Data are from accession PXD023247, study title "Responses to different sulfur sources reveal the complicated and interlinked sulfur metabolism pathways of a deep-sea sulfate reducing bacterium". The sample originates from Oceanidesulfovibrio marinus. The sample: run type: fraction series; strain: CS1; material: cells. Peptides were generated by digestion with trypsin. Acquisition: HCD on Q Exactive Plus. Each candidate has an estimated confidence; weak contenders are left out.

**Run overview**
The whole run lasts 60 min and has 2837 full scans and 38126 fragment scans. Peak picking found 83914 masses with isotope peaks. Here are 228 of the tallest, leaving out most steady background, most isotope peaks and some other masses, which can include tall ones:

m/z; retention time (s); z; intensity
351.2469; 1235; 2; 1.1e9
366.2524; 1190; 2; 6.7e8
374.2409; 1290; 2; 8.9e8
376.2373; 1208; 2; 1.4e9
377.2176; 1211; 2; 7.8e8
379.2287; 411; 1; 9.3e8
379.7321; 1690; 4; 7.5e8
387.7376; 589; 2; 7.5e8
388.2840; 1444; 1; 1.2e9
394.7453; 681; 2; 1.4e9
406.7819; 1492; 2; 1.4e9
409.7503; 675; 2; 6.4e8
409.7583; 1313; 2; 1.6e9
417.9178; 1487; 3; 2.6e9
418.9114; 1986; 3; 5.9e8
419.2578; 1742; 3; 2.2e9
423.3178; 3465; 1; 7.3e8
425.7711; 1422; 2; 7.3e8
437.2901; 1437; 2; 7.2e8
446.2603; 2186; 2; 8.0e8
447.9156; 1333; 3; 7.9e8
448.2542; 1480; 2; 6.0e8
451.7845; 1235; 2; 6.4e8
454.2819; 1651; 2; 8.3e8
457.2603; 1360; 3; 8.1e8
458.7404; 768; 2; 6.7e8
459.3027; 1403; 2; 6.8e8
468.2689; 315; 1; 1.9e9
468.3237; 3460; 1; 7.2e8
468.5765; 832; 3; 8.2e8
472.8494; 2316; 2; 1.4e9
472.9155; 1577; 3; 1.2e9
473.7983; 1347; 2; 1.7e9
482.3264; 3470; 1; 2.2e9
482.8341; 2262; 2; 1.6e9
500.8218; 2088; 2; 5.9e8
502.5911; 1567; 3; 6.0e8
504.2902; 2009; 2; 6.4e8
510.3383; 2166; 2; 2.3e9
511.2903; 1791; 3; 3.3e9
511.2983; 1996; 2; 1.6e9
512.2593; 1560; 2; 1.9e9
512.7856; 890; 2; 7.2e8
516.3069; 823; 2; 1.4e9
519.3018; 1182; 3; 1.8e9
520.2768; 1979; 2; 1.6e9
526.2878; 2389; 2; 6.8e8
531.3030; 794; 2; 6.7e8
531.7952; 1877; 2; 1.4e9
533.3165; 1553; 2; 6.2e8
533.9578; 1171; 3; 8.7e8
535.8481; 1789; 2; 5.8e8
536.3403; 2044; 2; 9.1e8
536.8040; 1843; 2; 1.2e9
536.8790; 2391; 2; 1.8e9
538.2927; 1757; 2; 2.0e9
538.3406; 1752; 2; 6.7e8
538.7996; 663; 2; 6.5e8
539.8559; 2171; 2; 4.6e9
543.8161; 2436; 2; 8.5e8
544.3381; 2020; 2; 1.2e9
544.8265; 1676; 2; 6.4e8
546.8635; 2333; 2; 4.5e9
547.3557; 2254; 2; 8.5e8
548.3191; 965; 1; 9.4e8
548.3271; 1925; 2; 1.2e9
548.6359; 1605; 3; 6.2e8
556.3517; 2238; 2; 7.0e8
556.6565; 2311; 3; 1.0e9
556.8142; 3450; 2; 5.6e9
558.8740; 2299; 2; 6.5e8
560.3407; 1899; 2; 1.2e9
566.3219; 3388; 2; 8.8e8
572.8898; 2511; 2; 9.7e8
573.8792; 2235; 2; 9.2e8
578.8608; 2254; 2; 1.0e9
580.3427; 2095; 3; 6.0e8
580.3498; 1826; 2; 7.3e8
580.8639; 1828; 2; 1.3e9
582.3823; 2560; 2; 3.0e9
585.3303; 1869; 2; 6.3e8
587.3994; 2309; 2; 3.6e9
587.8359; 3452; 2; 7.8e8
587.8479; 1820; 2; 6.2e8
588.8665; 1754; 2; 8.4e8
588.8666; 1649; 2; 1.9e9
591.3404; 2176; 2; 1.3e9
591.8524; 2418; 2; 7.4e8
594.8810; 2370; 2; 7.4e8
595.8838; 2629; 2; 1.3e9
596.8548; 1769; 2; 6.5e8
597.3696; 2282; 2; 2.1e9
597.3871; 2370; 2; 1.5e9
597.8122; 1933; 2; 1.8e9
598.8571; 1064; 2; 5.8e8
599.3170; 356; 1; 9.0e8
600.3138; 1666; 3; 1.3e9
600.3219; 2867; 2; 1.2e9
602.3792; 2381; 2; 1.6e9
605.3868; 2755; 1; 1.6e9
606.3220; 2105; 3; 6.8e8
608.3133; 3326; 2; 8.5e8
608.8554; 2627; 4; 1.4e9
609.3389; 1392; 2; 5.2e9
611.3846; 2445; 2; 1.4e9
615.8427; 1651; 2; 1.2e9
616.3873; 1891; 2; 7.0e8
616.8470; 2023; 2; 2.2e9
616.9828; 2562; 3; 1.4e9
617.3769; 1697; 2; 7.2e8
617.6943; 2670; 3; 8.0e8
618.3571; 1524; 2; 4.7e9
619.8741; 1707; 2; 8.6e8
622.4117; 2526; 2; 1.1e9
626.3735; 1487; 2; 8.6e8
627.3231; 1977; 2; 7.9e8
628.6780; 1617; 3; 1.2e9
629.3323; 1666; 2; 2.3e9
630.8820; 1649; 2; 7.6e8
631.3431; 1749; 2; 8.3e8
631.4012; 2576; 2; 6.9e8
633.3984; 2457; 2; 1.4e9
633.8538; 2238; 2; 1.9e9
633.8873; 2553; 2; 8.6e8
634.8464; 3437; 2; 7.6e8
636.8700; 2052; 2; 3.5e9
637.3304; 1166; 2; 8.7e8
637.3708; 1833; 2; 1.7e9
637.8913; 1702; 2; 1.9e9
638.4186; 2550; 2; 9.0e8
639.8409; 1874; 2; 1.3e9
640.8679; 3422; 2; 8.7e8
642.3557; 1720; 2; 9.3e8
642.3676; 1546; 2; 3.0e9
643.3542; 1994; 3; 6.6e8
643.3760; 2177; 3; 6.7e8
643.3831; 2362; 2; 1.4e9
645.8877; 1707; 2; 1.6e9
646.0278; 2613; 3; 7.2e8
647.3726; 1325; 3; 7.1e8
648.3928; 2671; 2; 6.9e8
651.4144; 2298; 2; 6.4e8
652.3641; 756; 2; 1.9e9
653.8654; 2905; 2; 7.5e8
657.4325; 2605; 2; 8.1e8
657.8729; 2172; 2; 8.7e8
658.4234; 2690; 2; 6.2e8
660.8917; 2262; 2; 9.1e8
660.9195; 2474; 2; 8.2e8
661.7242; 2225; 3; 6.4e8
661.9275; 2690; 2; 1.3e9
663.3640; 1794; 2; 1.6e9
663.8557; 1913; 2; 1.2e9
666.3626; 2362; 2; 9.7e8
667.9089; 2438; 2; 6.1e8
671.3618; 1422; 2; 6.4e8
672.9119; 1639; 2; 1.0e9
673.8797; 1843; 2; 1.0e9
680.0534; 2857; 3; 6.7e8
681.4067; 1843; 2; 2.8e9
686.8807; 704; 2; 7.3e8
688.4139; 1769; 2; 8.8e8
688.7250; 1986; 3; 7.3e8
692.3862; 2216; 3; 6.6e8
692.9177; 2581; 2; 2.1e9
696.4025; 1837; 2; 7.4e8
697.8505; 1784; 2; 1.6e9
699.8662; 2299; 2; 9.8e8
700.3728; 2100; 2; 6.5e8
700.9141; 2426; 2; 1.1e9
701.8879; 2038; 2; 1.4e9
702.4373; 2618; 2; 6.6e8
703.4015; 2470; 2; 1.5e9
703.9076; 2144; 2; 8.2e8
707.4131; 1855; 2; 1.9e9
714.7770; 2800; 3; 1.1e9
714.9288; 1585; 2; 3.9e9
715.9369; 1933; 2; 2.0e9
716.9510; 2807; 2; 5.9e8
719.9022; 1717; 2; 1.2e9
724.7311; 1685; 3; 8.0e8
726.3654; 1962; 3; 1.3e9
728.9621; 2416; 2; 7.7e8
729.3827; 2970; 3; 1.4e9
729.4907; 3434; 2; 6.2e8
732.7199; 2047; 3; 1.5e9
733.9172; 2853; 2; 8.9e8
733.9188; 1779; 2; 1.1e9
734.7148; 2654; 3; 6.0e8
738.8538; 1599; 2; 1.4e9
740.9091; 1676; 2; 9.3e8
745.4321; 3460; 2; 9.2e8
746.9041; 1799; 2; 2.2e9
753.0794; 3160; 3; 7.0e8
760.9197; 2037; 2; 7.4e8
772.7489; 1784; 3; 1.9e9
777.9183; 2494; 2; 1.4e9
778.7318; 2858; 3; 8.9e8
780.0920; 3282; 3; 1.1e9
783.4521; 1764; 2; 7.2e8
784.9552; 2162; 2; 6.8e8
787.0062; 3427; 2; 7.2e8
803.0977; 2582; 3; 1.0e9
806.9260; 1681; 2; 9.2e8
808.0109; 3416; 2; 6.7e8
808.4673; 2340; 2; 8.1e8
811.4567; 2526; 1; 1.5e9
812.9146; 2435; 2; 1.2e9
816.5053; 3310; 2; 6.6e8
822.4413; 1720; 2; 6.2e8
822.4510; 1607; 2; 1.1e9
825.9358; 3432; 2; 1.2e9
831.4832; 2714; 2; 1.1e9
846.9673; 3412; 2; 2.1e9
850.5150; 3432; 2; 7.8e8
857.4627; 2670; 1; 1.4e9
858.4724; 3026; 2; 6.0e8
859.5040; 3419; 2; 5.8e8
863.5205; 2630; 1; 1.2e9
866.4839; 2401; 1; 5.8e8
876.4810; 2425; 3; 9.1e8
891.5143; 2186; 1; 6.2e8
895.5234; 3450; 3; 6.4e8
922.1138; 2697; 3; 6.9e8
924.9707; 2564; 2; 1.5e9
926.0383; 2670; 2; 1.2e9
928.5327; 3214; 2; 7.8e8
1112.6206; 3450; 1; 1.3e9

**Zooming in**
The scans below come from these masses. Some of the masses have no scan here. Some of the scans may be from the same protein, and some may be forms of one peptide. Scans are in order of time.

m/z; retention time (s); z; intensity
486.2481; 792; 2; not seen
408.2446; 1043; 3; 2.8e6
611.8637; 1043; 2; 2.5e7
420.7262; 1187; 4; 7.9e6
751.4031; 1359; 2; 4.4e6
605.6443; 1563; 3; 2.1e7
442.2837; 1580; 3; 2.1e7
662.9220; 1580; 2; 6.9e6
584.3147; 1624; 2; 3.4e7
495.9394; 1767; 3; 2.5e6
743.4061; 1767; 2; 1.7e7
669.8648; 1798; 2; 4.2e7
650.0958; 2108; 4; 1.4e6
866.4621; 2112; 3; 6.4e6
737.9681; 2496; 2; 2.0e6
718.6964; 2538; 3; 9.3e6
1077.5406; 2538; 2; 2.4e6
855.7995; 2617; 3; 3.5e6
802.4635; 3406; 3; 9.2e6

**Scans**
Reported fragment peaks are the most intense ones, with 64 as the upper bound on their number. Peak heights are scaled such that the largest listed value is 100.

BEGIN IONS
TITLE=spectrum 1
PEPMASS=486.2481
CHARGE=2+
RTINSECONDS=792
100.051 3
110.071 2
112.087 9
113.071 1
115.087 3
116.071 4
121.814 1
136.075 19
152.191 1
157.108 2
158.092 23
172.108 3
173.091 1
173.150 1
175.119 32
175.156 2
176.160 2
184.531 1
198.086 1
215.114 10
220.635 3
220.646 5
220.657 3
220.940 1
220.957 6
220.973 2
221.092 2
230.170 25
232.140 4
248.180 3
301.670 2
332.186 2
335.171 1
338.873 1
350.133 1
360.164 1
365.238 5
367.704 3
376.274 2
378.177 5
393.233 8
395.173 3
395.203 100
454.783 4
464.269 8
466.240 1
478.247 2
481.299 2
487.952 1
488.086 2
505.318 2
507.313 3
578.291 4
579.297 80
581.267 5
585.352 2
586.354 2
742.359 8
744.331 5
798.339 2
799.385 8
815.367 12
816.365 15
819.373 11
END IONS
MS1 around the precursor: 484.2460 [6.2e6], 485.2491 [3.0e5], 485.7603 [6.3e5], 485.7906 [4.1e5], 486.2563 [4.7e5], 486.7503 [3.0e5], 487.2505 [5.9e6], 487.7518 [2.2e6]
Putative peptide: no peptide assigned

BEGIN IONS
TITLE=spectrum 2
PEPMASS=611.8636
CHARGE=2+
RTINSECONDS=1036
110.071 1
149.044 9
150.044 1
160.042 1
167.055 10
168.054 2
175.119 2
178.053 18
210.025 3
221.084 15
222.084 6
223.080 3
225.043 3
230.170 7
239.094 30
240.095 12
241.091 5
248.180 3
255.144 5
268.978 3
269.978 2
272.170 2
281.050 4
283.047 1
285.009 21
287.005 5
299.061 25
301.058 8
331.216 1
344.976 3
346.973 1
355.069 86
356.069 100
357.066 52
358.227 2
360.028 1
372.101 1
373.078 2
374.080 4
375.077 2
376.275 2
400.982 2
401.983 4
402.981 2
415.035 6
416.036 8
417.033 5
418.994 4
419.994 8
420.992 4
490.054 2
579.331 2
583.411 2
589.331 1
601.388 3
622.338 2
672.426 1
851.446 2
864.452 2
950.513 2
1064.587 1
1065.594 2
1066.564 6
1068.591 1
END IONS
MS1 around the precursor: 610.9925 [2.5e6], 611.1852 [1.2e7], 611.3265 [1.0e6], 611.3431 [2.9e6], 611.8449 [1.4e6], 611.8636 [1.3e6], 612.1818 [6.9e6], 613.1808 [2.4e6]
Putative peptide: [+229.1629]-TGYAPQK[+229.1629] (prob. 0.90)
Source protein: Universal stress protein (DQK91_03700, A0A6P1ZKZ7)
Assignments:
m/z 230.170: cleaved tag
m/z 331.216: b1
m/z 376.275: y1
m/z 601.388: y3
m/z 622.338: b4
m/z 672.426: y4

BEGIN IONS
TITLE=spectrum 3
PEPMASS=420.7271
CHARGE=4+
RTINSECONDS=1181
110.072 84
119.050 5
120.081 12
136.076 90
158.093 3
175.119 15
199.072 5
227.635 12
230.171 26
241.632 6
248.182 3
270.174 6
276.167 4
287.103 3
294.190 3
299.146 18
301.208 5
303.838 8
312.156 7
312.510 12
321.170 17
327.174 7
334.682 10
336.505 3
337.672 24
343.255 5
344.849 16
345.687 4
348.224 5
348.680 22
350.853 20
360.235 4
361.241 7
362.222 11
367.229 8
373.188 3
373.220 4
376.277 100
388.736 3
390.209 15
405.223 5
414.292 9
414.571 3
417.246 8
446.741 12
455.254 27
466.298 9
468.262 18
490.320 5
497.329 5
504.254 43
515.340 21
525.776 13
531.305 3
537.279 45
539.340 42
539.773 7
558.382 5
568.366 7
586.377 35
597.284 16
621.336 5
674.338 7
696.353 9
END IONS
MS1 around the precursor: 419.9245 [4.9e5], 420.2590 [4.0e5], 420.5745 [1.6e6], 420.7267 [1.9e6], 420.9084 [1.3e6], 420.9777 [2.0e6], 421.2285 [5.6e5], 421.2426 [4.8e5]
Putative peptide: unidentified
Several fragments fit a peptide of similar m/z: [+229.1629]-LATAHFNTR [z=3] - y1 175.119, y2 276.167, y3 390.209, b2 414.292, b3 515.340, y4 537.279, b4 586.377, y5 674.338

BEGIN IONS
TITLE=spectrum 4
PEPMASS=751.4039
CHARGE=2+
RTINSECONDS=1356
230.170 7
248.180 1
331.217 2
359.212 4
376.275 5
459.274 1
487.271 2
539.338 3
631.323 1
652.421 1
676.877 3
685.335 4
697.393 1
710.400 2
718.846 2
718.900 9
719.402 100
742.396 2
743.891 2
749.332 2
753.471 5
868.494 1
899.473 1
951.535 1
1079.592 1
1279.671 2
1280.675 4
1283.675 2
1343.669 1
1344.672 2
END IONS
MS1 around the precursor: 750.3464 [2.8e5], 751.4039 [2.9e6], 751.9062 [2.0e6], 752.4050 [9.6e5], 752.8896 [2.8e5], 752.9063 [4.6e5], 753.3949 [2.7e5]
Putative peptide: [+229.1629]-EQM[+15.9949]DTLYK[+229.1629] (prob. 0.99)
Source protein: 4-oxalocrotonate tautomerase (DQK91_16425, A0A6P1ZEW3)
Assignments:
m/z 230.170: cleaved tag
m/z 331.217: a1
m/z 359.212: b1
m/z 376.275: y1
m/z 459.274: a2
m/z 487.271: b2
m/z 539.338: y2
m/z 652.421: y3
m/z 685.335: b4-64
m/z 719.402: precursor-64^2
m/z 742.396: precursor-18^2
m/z 749.332: b4
m/z 753.471: y4
m/z 868.494: y5
m/z 951.535: y6-64
m/z 1079.592: y7-64

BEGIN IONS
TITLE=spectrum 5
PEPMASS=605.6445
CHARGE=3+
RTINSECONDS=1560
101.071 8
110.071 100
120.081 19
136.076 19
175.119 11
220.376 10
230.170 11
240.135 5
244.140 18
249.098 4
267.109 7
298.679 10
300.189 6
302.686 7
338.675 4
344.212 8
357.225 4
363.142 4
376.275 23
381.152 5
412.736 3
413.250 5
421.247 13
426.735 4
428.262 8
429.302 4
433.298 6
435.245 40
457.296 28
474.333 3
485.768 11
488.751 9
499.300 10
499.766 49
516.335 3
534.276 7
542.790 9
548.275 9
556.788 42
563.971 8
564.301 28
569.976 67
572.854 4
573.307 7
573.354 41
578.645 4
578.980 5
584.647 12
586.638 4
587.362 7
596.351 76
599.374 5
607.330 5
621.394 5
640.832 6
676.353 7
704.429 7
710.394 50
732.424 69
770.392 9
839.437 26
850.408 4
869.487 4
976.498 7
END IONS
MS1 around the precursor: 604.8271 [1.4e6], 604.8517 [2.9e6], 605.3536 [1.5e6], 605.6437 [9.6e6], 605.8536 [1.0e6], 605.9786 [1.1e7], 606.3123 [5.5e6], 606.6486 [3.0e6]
Putative peptide: unassigned

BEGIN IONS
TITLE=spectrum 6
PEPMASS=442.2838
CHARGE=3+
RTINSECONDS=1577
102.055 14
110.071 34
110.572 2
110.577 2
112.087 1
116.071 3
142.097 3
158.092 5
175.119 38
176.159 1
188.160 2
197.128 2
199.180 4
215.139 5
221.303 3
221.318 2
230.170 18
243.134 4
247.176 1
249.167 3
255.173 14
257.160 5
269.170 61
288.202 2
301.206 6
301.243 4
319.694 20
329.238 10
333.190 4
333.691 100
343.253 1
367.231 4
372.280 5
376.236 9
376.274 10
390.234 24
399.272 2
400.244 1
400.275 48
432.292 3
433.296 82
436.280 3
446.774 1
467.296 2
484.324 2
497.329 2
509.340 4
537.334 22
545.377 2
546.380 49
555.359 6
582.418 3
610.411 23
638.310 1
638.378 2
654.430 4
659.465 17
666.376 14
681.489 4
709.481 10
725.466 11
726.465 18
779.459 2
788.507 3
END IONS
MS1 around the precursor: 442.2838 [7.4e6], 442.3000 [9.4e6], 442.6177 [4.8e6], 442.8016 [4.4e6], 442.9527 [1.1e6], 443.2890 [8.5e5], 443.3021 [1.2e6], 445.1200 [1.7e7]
Putative peptide: [+229.1629]-AVHELIGK[+229.1629] (prob. 0.99)
Source protein: ATP synthase subunit b (atpF, A0ABX6NM59)
Assignments:
m/z 102.055: immonium E
m/z 110.071: immonium H
m/z 215.139: int. EL-28
m/z 230.170: cleaved tag
m/z 243.134: int. EL
m/z 269.170: b3^2
m/z 301.206: b1
m/z 333.691: b4^2
m/z 372.280: a2
m/z 376.274: y1
m/z 390.234: b5^2
m/z 400.275: b2
m/z 433.296: y2
m/z 436.280: precursor-18^3
m/z 446.774: b6^2
m/z 509.340: a3
m/z 537.334: b3
m/z 546.380: y3
m/z 638.378: a4
m/z 659.465: y4
m/z 666.376: b4
m/z 779.459: b5
m/z 788.507: y5

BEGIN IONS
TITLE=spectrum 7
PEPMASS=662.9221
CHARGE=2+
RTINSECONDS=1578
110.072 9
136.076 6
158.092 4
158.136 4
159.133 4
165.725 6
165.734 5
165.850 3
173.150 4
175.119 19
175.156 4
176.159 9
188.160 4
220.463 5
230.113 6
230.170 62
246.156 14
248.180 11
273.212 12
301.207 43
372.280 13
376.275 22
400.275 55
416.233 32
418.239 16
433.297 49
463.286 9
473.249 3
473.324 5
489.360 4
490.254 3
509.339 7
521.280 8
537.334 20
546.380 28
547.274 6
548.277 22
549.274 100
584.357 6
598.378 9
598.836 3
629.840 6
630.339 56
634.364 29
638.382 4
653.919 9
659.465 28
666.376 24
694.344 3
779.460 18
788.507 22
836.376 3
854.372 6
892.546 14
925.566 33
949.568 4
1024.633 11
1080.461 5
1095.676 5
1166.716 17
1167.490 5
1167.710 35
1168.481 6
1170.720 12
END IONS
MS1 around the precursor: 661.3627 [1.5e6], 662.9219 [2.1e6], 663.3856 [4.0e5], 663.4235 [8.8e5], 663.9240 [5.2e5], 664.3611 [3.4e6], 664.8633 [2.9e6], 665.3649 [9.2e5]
The same neutral mass as scan 6, in a different charge state and at about the same time. Recurring here: that scan's b3, b4, b5, y1, y2, y3, y4 and y5.
Putative peptide: [+229.1629]-AVHELIGK[+229.1629] (prob. 0.99)
Source protein: ATP synthase subunit b (atpF, A0ABX6NM59)
Assignments:
m/z 110.072: immonium H
m/z 230.170: cleaved tag
m/z 273.212: a1
m/z 301.207: b1
m/z 372.280: a2
m/z 376.275: y1
m/z 400.275: b2
m/z 433.297: y2
m/z 463.286: y6^2
m/z 509.339: a3
m/z 537.334: b3
m/z 546.380: y3
m/z 638.382: a4
m/z 653.919: precursor-18^2
m/z 659.465: y4
m/z 666.376: b4
m/z 779.460: b5
m/z 788.507: y5
m/z 892.546: b6
m/z 925.566: y6
m/z 949.568: b7
m/z 1024.633: y7
Apparently also in the isolation window: [+229.1629]-MEGFC[+57.0215]PEAR [z=2] - y1 175.119, y2 246.156, b2 490.254, b3 547.274, b4 694.344, y7 836.376, b5 854.372, b7 1080.461

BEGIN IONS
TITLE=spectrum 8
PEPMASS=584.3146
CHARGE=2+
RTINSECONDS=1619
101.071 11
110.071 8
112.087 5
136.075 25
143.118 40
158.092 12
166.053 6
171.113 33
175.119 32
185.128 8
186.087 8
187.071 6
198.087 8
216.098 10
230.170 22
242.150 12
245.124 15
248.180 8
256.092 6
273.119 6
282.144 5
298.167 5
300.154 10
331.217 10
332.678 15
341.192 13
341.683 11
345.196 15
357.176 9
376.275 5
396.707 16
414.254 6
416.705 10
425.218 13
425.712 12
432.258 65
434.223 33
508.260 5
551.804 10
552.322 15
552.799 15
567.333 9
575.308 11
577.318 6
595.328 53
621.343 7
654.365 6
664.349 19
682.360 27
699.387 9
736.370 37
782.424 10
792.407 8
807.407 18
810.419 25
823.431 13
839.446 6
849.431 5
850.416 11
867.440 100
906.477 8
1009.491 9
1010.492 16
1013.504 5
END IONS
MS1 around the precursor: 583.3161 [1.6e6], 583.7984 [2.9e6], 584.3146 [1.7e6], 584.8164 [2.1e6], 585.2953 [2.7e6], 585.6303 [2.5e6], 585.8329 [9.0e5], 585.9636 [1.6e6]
Putative peptide: [+229.1629]-DYLDAVSR (prob. 0.99)
Source protein: ATP synthase subunit b (atpF, A0ABX6NM59)
Assignments:
m/z 112.087: immonium R-17
m/z 136.075: immonium Y
m/z 158.092: y1-17
m/z 175.119: y1
m/z 230.170: cleaved tag
m/z 245.124: y2-17
m/z 300.154: int. LDA
m/z 345.196: b1
m/z 432.258: y4
m/z 508.260: b2
m/z 575.308: precursor-18^2
m/z 621.343: b3
m/z 736.370: b4
m/z 807.407: b5
m/z 823.431: y7
m/z 906.477: b6

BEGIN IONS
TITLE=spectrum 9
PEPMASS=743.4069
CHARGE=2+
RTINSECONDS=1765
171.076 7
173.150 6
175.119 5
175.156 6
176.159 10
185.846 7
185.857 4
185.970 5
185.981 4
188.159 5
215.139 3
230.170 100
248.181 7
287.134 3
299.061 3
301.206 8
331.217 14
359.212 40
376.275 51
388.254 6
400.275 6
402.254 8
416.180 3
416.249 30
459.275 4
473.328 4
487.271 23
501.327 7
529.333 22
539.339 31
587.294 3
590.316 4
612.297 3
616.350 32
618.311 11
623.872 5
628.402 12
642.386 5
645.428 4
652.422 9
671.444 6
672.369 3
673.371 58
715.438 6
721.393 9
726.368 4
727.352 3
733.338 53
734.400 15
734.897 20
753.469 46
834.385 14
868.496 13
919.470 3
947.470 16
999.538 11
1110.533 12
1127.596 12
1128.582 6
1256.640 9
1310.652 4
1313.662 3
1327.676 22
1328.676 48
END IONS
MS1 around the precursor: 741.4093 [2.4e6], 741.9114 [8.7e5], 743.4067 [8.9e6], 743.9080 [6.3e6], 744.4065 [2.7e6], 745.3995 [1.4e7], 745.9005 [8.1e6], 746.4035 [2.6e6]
Relative to scan 4, the neutral mass is about 15.99 Da lighter. Shared peaks include that scan's b1, b2, y1, y2, y3, y4 and y5. Shifted by that mass: that scan's b4 to 733.338.
Putative peptide: [+229.1629]-EQMDTLYK[+229.1629] (prob. 0.99)
Source protein: 4-oxalocrotonate tautomerase (DQK91_16425, A0A6P1ZEW3)
Assignments:
m/z 215.139: int. TL
m/z 230.170: cleaved tag
m/z 331.217: a1
m/z 359.212: b1
m/z 376.275: y1
m/z 459.275: a2
m/z 487.271: b2
m/z 539.339: y2
m/z 590.316: a3
m/z 618.311: b3
m/z 652.422: y3
m/z 733.338: b4
m/z 734.400: precursor-18^2
m/z 734.897: precursor-17^2
m/z 753.469: y4
m/z 834.385: b5
m/z 868.496: y5
m/z 919.470: a6
m/z 947.470: b6
m/z 999.538: y6
m/z 1110.533: b7
m/z 1127.596: y7

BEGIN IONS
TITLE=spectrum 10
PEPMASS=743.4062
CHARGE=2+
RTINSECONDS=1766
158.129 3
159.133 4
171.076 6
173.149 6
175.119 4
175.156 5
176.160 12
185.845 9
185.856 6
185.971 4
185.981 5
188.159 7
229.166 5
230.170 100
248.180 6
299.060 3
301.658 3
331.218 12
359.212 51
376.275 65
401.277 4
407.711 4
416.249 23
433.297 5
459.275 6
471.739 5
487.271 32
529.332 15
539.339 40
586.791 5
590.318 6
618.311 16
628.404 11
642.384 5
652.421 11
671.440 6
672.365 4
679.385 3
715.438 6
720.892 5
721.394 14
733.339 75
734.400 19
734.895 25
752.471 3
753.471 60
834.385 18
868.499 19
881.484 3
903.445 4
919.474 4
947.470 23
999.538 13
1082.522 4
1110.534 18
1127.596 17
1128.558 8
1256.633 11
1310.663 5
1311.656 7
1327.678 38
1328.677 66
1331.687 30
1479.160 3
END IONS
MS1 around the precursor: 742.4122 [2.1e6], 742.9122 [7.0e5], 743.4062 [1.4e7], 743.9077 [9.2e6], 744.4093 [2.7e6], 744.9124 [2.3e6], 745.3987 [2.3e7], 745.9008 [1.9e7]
The same precursor as scan 9 and at about the same time. Recurring here: scan 9's b7, y1, y2, y3, y4, y5, y6 and y7.
Putative peptide: [+229.1629]-EQMDTLYK[+229.1629] (prob. 0.99)
Source protein: 4-oxalocrotonate tautomerase (DQK91_16425, A0A6P1ZEW3)
Assignments:
m/z 230.170: cleaved tag
m/z 331.218: a1
m/z 359.212: b1
m/z 376.275: y1
m/z 459.275: a2
m/z 487.271: b2
m/z 539.339: y2
m/z 590.318: a3
m/z 618.311: b3
m/z 652.421: y3
m/z 733.339: b4
m/z 734.400: precursor-18^2
m/z 734.895: precursor-17^2
m/z 753.471: y4
m/z 834.385: b5
m/z 868.499: y5
m/z 919.474: a6
m/z 947.470: b6
m/z 999.538: y6
m/z 1110.534: b7
m/z 1127.596: y7

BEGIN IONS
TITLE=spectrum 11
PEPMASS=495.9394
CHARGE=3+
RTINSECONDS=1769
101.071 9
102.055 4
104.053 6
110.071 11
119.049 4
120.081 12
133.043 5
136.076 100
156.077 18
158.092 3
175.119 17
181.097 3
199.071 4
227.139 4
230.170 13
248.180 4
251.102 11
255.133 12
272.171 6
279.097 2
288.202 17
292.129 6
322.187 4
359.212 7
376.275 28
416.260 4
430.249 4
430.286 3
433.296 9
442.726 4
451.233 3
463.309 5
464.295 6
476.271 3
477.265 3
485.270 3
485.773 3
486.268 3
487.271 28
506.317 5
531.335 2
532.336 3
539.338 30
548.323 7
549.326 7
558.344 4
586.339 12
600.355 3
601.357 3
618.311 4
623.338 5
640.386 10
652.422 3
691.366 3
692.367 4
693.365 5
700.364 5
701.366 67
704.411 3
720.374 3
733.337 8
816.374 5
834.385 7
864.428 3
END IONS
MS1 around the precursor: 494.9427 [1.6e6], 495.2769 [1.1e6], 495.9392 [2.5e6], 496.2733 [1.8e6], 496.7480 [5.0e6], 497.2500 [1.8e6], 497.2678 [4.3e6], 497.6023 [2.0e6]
The same neutral mass as scan 10, at another charge and at about the same time. The peaks in common include scan 10's b1, b2, b3, b4, b5, y1, y2 and y3.
Putative peptide: [+229.1629]-EQMDTLYK[+229.1629] (prob. 0.99)
Source protein: 4-oxalocrotonate tautomerase (DQK91_16425, A0A6P1ZEW3)
Assignments:
m/z 101.071: immonium Q
m/z 102.055: immonium E
m/z 104.053: immonium M
m/z 136.076: immonium Y
m/z 230.170: cleaved tag
m/z 359.212: b1
m/z 376.275: y1
m/z 487.271: b2
m/z 539.338: y2
m/z 618.311: b3
m/z 652.422: y3
m/z 733.337: b4
m/z 816.374: b5-18
m/z 834.385: b5

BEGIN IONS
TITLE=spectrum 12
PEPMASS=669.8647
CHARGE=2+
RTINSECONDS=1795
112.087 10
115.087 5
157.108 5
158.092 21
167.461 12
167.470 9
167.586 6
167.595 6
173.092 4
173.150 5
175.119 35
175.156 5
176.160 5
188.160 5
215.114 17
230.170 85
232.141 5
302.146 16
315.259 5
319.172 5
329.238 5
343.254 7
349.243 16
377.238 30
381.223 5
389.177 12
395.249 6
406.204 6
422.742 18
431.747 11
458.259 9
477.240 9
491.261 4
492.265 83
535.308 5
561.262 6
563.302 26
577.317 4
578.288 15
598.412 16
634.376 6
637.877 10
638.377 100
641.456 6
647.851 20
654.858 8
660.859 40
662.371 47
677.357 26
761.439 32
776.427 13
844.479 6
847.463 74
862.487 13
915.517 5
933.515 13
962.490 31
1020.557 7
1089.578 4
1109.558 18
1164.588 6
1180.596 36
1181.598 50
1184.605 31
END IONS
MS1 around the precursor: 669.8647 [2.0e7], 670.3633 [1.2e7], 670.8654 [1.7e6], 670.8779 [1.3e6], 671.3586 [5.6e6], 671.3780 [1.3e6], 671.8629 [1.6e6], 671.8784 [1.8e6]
Putative peptide: [+229.1629]-FDAVVTASSGR (prob. 0.99)
Source protein: Repeat domain-containing protein (E8L03_12290, A0ABX6NIZ4)
Assignments:
m/z 112.087: immonium R-17
m/z 157.108: y1-18
m/z 158.092: y1-17
m/z 173.092: int. TA
m/z 175.119: y1
m/z 215.114: y2-17
m/z 230.170: cleaved tag
m/z 232.141: y2
m/z 302.146: y3-17
m/z 319.172: y3
m/z 349.243: a1
m/z 377.238: b1
m/z 389.177: y4-17
m/z 406.204: y4
m/z 477.240: y5
m/z 492.265: b2
m/z 535.308: a3
m/z 561.262: y6-17
m/z 563.302: b3
m/z 578.288: y6
m/z 634.376: a4
m/z 660.859: precursor-18^2
m/z 662.371: b4
m/z 677.357: y7
m/z 761.439: b5
m/z 776.427: y8
m/z 844.479: b6-18
m/z 847.463: y9
m/z 862.487: b6
m/z 915.517: b7-18
m/z 962.490: y10
m/z 1020.557: b8
m/z 1089.578: b9-18

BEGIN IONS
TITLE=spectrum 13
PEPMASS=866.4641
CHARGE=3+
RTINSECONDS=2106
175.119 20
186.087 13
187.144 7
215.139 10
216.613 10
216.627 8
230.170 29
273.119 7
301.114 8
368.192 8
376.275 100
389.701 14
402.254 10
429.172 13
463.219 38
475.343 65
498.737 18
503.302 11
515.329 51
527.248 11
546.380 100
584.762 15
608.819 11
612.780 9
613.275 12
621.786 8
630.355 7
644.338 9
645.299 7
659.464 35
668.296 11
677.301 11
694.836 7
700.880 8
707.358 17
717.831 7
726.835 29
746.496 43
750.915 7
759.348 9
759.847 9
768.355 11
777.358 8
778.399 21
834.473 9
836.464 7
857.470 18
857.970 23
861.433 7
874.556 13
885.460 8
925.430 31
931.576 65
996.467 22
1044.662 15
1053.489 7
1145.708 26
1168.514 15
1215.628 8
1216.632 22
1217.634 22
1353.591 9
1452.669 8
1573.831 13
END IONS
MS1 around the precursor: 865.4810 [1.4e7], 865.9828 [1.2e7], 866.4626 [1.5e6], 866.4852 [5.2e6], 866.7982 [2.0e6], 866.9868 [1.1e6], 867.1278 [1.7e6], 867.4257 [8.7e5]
Putative peptide: [+229.1629]-TATGM[+15.9949]AM[+15.9949]AGDGQVTLGQSIAVK[+229.1629] (prob. 0.99)
Source protein: ATP-dependent protease subunit HslV (hslV, A0ABX6NDV0)
Assignments:
m/z 186.087: int. GQ
m/z 187.144: int. TL-28
m/z 215.139: int. TL
m/z 230.170: cleaved tag
m/z 273.119: int. GQS
m/z 301.114: int. DGQ
m/z 376.275: y1
m/z 402.254: b2
m/z 475.343: y2
m/z 503.302: b3
m/z 546.380: y3
m/z 659.464: y4
m/z 707.358: b5
m/z 746.496: y5
m/z 778.399: b6
m/z 861.433: b7-64
m/z 874.556: y6
m/z 925.430: b7
m/z 931.576: y7
m/z 996.467: b8
m/z 1044.662: y8
m/z 1053.489: b9
m/z 1145.708: y9
m/z 1168.514: b10
m/z 1353.591: b12
m/z 1452.669: b13

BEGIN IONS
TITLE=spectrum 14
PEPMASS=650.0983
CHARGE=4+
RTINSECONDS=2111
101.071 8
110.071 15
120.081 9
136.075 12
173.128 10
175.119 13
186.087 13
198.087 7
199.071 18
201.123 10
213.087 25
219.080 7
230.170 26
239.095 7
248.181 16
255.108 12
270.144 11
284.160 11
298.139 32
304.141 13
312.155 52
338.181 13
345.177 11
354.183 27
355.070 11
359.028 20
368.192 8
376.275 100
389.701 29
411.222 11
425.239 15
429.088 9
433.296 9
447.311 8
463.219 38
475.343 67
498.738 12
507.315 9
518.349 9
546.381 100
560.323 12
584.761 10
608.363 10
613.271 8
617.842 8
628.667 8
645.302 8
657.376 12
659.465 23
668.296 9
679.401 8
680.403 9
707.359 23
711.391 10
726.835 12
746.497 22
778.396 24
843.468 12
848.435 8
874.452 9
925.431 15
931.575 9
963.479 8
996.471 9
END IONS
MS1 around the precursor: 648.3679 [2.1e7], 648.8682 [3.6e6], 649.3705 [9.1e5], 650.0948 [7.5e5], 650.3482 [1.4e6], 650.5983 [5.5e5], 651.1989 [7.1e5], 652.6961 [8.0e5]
Same neutral mass as scan 13, in a different charge state and at about the same time. Shared peaks include scan 13's b7, b8, y1, y2, y3, y4, y5 and y7.
Putative peptide: [+229.1629]-TATGM[+15.9949]AM[+15.9949]AGDGQVTLGQSIAVK[+229.1629] (prob. 0.99)
Source protein: ATP-dependent protease subunit HslV (hslV, A0ABX6NDV0)
Assignments:
m/z 101.071: immonium Q
m/z 230.170: cleaved tag
m/z 376.275: y1
m/z 475.343: y2
m/z 546.381: y3
m/z 560.323: b4
m/z 659.465: y4
m/z 707.359: b5
m/z 746.497: y5
m/z 778.396: b6
m/z 925.431: b7
m/z 931.575: y7
m/z 996.471: b8

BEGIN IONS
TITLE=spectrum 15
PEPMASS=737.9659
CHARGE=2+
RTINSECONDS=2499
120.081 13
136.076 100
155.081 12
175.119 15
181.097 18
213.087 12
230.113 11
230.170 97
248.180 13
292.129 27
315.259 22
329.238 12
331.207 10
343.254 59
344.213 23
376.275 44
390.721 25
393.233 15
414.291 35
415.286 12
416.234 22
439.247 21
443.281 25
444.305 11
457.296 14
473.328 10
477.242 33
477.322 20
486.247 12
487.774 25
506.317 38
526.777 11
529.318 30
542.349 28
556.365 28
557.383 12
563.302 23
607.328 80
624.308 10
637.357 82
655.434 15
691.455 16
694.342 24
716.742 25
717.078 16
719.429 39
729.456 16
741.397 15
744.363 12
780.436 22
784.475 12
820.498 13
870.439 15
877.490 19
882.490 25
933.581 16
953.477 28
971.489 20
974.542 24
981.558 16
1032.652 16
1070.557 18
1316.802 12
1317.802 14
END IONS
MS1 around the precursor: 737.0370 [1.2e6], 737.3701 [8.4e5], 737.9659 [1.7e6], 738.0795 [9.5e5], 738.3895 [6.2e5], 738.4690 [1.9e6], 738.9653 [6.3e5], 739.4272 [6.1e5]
Putative peptide: [+229.1629]-NVVLETITK[+229.1629] (prob. 0.99)
Source protein: ATP-dependent protease subunit HslV (hslV, A0ABX6NDV0)
Assignments:
m/z 230.170: cleaved tag
m/z 344.213: b1
m/z 376.275: y1
m/z 415.286: a2
m/z 443.281: b2
m/z 477.322: y2
m/z 542.349: b3
m/z 655.434: b4
m/z 691.455: y4
m/z 729.456: precursor-17^2
m/z 784.475: b5
m/z 820.498: y5
m/z 933.581: y6
m/z 1032.652: y7

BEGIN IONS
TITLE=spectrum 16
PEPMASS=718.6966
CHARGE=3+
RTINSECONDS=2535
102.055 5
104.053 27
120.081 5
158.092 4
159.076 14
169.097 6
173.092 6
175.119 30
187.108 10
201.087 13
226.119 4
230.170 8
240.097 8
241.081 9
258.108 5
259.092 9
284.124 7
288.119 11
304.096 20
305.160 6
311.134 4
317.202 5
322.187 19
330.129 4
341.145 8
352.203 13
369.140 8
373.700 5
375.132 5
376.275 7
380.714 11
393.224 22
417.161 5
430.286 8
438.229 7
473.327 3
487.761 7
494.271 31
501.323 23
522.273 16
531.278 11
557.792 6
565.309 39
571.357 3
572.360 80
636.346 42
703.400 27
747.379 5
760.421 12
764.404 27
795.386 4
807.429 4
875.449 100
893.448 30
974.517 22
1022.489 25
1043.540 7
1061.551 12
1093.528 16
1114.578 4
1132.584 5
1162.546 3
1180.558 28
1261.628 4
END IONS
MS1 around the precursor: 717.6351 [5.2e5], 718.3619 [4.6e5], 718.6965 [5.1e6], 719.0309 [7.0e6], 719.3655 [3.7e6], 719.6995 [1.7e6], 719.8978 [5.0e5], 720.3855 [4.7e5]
Putative peptide: [+229.1629]-SLAAMGDVSAEEQAATAFR (prob. 0.99)
Source protein: ATP synthase subunit b (atpF, A0ABX6NM59)
Assignments:
m/z 102.055: immonium E
m/z 104.053: immonium M
m/z 120.081: immonium F
m/z 158.092: y1-17
m/z 159.076: int. SA
m/z 169.097: int. VS-18
m/z 173.092: int. AT
m/z 175.119: y1
m/z 187.108: int. VS
m/z 201.087: int. AE
m/z 230.170: cleaved tag
m/z 240.097: int. EQ-18
m/z 241.081: int. EE-18
m/z 258.108: int. EQ
m/z 259.092: int. EE
m/z 288.119: int. SAE
m/z 304.096: int. MGD
m/z 305.160: y2-17
m/z 317.202: b1
m/z 322.187: y2
m/z 330.129: int. AEE
m/z 373.700: y7-18^2
m/z 375.132: int. AMGD
m/z 393.224: y3
m/z 417.161: int. SAEE
m/z 430.286: b2
m/z 473.327: a3
m/z 494.271: y4
m/z 501.323: b3
m/z 565.309: y5
m/z 572.360: b4
m/z 636.346: y6
m/z 703.400: b5
m/z 747.379: y7-17
m/z 760.421: b6
m/z 764.404: y7
m/z 875.449: b7
m/z 893.448: y8
m/z 974.517: b8
m/z 1022.489: y9
m/z 1043.540: b9-18
m/z 1061.551: b9
m/z 1093.528: y10
m/z 1114.578: b10-18
m/z 1132.584: b10
m/z 1162.546: y11-18
m/z 1180.558: y11
m/z 1261.628: b11

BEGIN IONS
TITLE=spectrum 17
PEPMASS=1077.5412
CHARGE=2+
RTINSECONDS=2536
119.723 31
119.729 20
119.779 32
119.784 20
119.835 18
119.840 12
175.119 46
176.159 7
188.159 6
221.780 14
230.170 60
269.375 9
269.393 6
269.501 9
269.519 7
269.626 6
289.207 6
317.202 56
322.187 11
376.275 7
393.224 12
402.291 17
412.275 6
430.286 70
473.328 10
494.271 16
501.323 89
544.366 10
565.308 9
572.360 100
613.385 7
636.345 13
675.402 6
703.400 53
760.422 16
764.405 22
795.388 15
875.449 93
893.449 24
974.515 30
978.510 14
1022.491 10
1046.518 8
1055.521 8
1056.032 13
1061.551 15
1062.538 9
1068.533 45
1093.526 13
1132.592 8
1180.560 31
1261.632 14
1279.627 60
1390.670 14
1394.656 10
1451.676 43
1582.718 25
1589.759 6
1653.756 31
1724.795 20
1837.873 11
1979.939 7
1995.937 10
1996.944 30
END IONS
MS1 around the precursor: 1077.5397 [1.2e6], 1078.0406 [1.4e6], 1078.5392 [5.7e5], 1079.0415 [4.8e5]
Same neutral mass as scan 16, in a different charge state and at about the same time. Shared peaks include scan 16's y4, y5, y6, y7, y8, y9, y10 and y11.
Putative peptide: [+229.1629]-SLAAMGDVSAEEQAATAFR (prob. 0.99)
Source protein: ATP synthase subunit b (atpF, A0ABX6NM59)
Assignments:
m/z 175.119: y1
m/z 230.170: cleaved tag
m/z 289.207: a1
m/z 317.202: b1
m/z 322.187: y2
m/z 393.224: y3
m/z 402.291: a2
m/z 412.275: b2-18
m/z 430.286: b2
m/z 473.328: a3
m/z 494.271: y4
m/z 501.323: b3
m/z 544.366: a4
m/z 565.308: y5
m/z 572.360: b4
m/z 636.345: y6
m/z 675.402: a5
m/z 703.400: b5
m/z 760.422: b6
m/z 764.405: y7
m/z 875.449: b7
m/z 893.449: y8
m/z 974.515: b8
m/z 1022.491: y9
m/z 1061.551: b9
m/z 1068.533: precursor-18^2
m/z 1093.526: y10
m/z 1132.592: b10
m/z 1180.560: y11
m/z 1261.632: b11
m/z 1279.627: y12
m/z 1390.670: b12
m/z 1394.656: y13
m/z 1451.676: y14
m/z 1582.718: y15
m/z 1589.759: b14
m/z 1653.756: y16
m/z 1724.795: y17
m/z 1837.873: y18

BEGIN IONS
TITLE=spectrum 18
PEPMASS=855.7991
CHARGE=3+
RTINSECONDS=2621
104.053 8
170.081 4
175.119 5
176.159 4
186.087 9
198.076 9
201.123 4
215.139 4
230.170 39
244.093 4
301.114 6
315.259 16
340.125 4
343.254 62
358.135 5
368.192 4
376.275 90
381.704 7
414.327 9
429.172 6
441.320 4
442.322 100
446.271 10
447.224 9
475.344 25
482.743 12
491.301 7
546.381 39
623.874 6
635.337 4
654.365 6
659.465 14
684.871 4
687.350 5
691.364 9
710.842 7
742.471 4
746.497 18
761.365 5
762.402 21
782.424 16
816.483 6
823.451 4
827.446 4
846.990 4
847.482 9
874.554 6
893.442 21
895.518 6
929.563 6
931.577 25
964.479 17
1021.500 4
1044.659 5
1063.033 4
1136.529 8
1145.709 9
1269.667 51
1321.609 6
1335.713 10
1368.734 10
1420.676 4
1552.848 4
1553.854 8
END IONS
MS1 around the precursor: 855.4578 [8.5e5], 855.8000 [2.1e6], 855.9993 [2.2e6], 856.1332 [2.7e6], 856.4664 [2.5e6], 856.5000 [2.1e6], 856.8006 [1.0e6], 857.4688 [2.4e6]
Relative to scan 14, the neutral mass is about 31.99 Da lighter. Shared peaks include scan 14's y1, y2, y3, y4, y5 and y7. Moved by the same mass: that scan's b7 to 893.442, b8 to 964.479.
Putative peptide: [+229.1629]-TATGMAMAGDGQVTLGQSIAVK[+229.1629] (prob. 0.99)
Source protein: ATP-dependent protease subunit HslV (hslV, A0ABX6NDV0)
Assignments:
m/z 104.053: immonium M
m/z 230.170: cleaved tag
m/z 244.093: int. AGD
m/z 301.114: int. DGQ
m/z 358.135: int. GDGQ
m/z 376.275: y1
m/z 475.344: y2
m/z 546.381: y3
m/z 659.465: y4
m/z 691.364: b5
m/z 746.497: y5
m/z 762.402: b6
m/z 874.554: y6
m/z 893.442: b7
m/z 931.577: y7
m/z 964.479: b8
m/z 1021.500: b9
m/z 1044.659: y8
m/z 1136.529: b10
m/z 1145.709: y9
m/z 1321.609: b12
m/z 1420.676: b13
Apparently also in the isolation window: [+229.1629]-IVPNYIGAYDK[+229.1629] [z=2] - b2 442.322, y2 491.301, y3 654.365, y5 782.424, b5 816.483, b6 929.563, y9 1269.667, b10 1335.713, y10 1368.734

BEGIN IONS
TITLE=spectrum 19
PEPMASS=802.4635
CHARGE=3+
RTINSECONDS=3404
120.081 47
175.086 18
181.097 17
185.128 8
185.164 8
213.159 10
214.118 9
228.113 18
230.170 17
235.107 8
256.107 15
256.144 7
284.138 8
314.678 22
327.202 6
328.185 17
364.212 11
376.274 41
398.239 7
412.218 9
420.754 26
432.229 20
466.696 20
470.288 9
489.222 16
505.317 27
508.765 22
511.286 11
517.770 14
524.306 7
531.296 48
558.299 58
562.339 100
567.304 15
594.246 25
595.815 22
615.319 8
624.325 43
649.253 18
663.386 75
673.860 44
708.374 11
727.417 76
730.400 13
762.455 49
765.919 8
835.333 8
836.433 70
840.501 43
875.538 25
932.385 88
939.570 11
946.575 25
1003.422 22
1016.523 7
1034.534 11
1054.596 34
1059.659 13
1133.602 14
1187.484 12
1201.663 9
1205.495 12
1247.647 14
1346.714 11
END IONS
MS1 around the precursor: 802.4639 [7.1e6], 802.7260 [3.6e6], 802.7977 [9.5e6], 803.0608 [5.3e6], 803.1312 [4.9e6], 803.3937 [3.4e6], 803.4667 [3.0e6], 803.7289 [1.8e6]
Putative peptide: [+229.1629]-YVSEQPTVGGVIAIVTGEK[+229.1629] (prob. 0.99)
Source protein: Repeat domain-containing protein (E8L03_12290, A0ABX6NIZ4)
Assignments:
m/z 214.118: int. VGG
m/z 230.170: cleaved tag
m/z 327.202: int. GGVI
m/z 376.274: y1
m/z 412.218: int. PTVGG
m/z 505.317: y2
m/z 511.286: int. PTVGGV
m/z 562.339: y3
m/z 663.386: y4
m/z 708.374: b4
m/z 762.455: y5
m/z 836.433: b5
m/z 840.501: y15-18^2
m/z 875.538: y6
m/z 946.575: y7
m/z 1016.523: b7-18
m/z 1034.534: b7
m/z 1059.659: y8
m/z 1133.602: b8
m/z 1247.647: b10
m/z 1346.714: b11

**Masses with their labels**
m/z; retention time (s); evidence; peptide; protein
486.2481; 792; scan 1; unknown; -
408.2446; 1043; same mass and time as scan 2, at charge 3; [+229.1629]-TGYAPQK[+229.1629]; Universal stress protein (A0A6P1ZKZ7)
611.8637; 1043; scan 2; [+229.1629]-TGYAPQK[+229.1629]; Universal stress protein (A0A6P1ZKZ7)
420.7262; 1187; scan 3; unknown; -
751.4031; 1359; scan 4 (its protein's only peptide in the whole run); [+229.1629]-EQM[+15.9949]DTLYK[+229.1629]; 4-oxalocrotonate tautomerase (A0A6P1ZEW3) (rests on one peptide)
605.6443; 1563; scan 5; unknown; -
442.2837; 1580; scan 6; [+229.1629]-AVHELIGK[+229.1629]; atpF
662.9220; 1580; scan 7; [+229.1629]-AVHELIGK[+229.1629]; atpF
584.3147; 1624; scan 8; [+229.1629]-DYLDAVSR; atpF
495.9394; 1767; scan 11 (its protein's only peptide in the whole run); [+229.1629]-EQMDTLYK[+229.1629]; 4-oxalocrotonate tautomerase (A0A6P1ZEW3) (rests on one peptide)
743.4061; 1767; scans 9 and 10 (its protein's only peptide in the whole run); [+229.1629]-EQMDTLYK[+229.1629]; 4-oxalocrotonate tautomerase (A0A6P1ZEW3) (rests on one peptide)
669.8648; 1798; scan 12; [+229.1629]-FDAVVTASSGR; Repeat domain-containing protein (A0ABX6NIZ4)
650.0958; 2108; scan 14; [+229.1629]-TATGM[+15.9949]AM[+15.9949]AGDGQVTLGQSIAVK[+229.1629]; hslV
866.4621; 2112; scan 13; [+229.1629]-TATGM[+15.9949]AM[+15.9949]AGDGQVTLGQSIAVK[+229.1629]; hslV
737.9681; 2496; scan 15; [+229.1629]-NVVLETITK[+229.1629]; hslV
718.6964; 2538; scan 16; [+229.1629]-SLAAMGDVSAEEQAATAFR; atpF
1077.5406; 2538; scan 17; [+229.1629]-SLAAMGDVSAEEQAATAFR; atpF
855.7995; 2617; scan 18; [+229.1629]-TATGMAMAGDGQVTLGQSIAVK[+229.1629]; hslV
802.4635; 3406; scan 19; [+229.1629]-YVSEQPTVGGVIAIVTGEK[+229.1629]; Repeat domain-containing protein (A0ABX6NIZ4)

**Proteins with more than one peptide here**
- Scans 6, 7, 8, 16 and 17: 3 peptides of ATP synthase subunit b (atpF, A0ABX6NM59). These scans cover residues 136-154, 198-205 and 236-243 of its 308 residues.
- Scans 12 and 19: 2 peptides of Repeat domain-containing protein (E8L03_12290, A0ABX6NIZ4). These scans cover residues 39-49 and 443-461 of its 588 residues.
- Scans 13, 14, 15 and 18: 2 peptides of ATP-dependent protease subunit HslV (hslV, A0ABX6NDV0). These scans cover residues 20-41 and 178-186 of its 186 residues.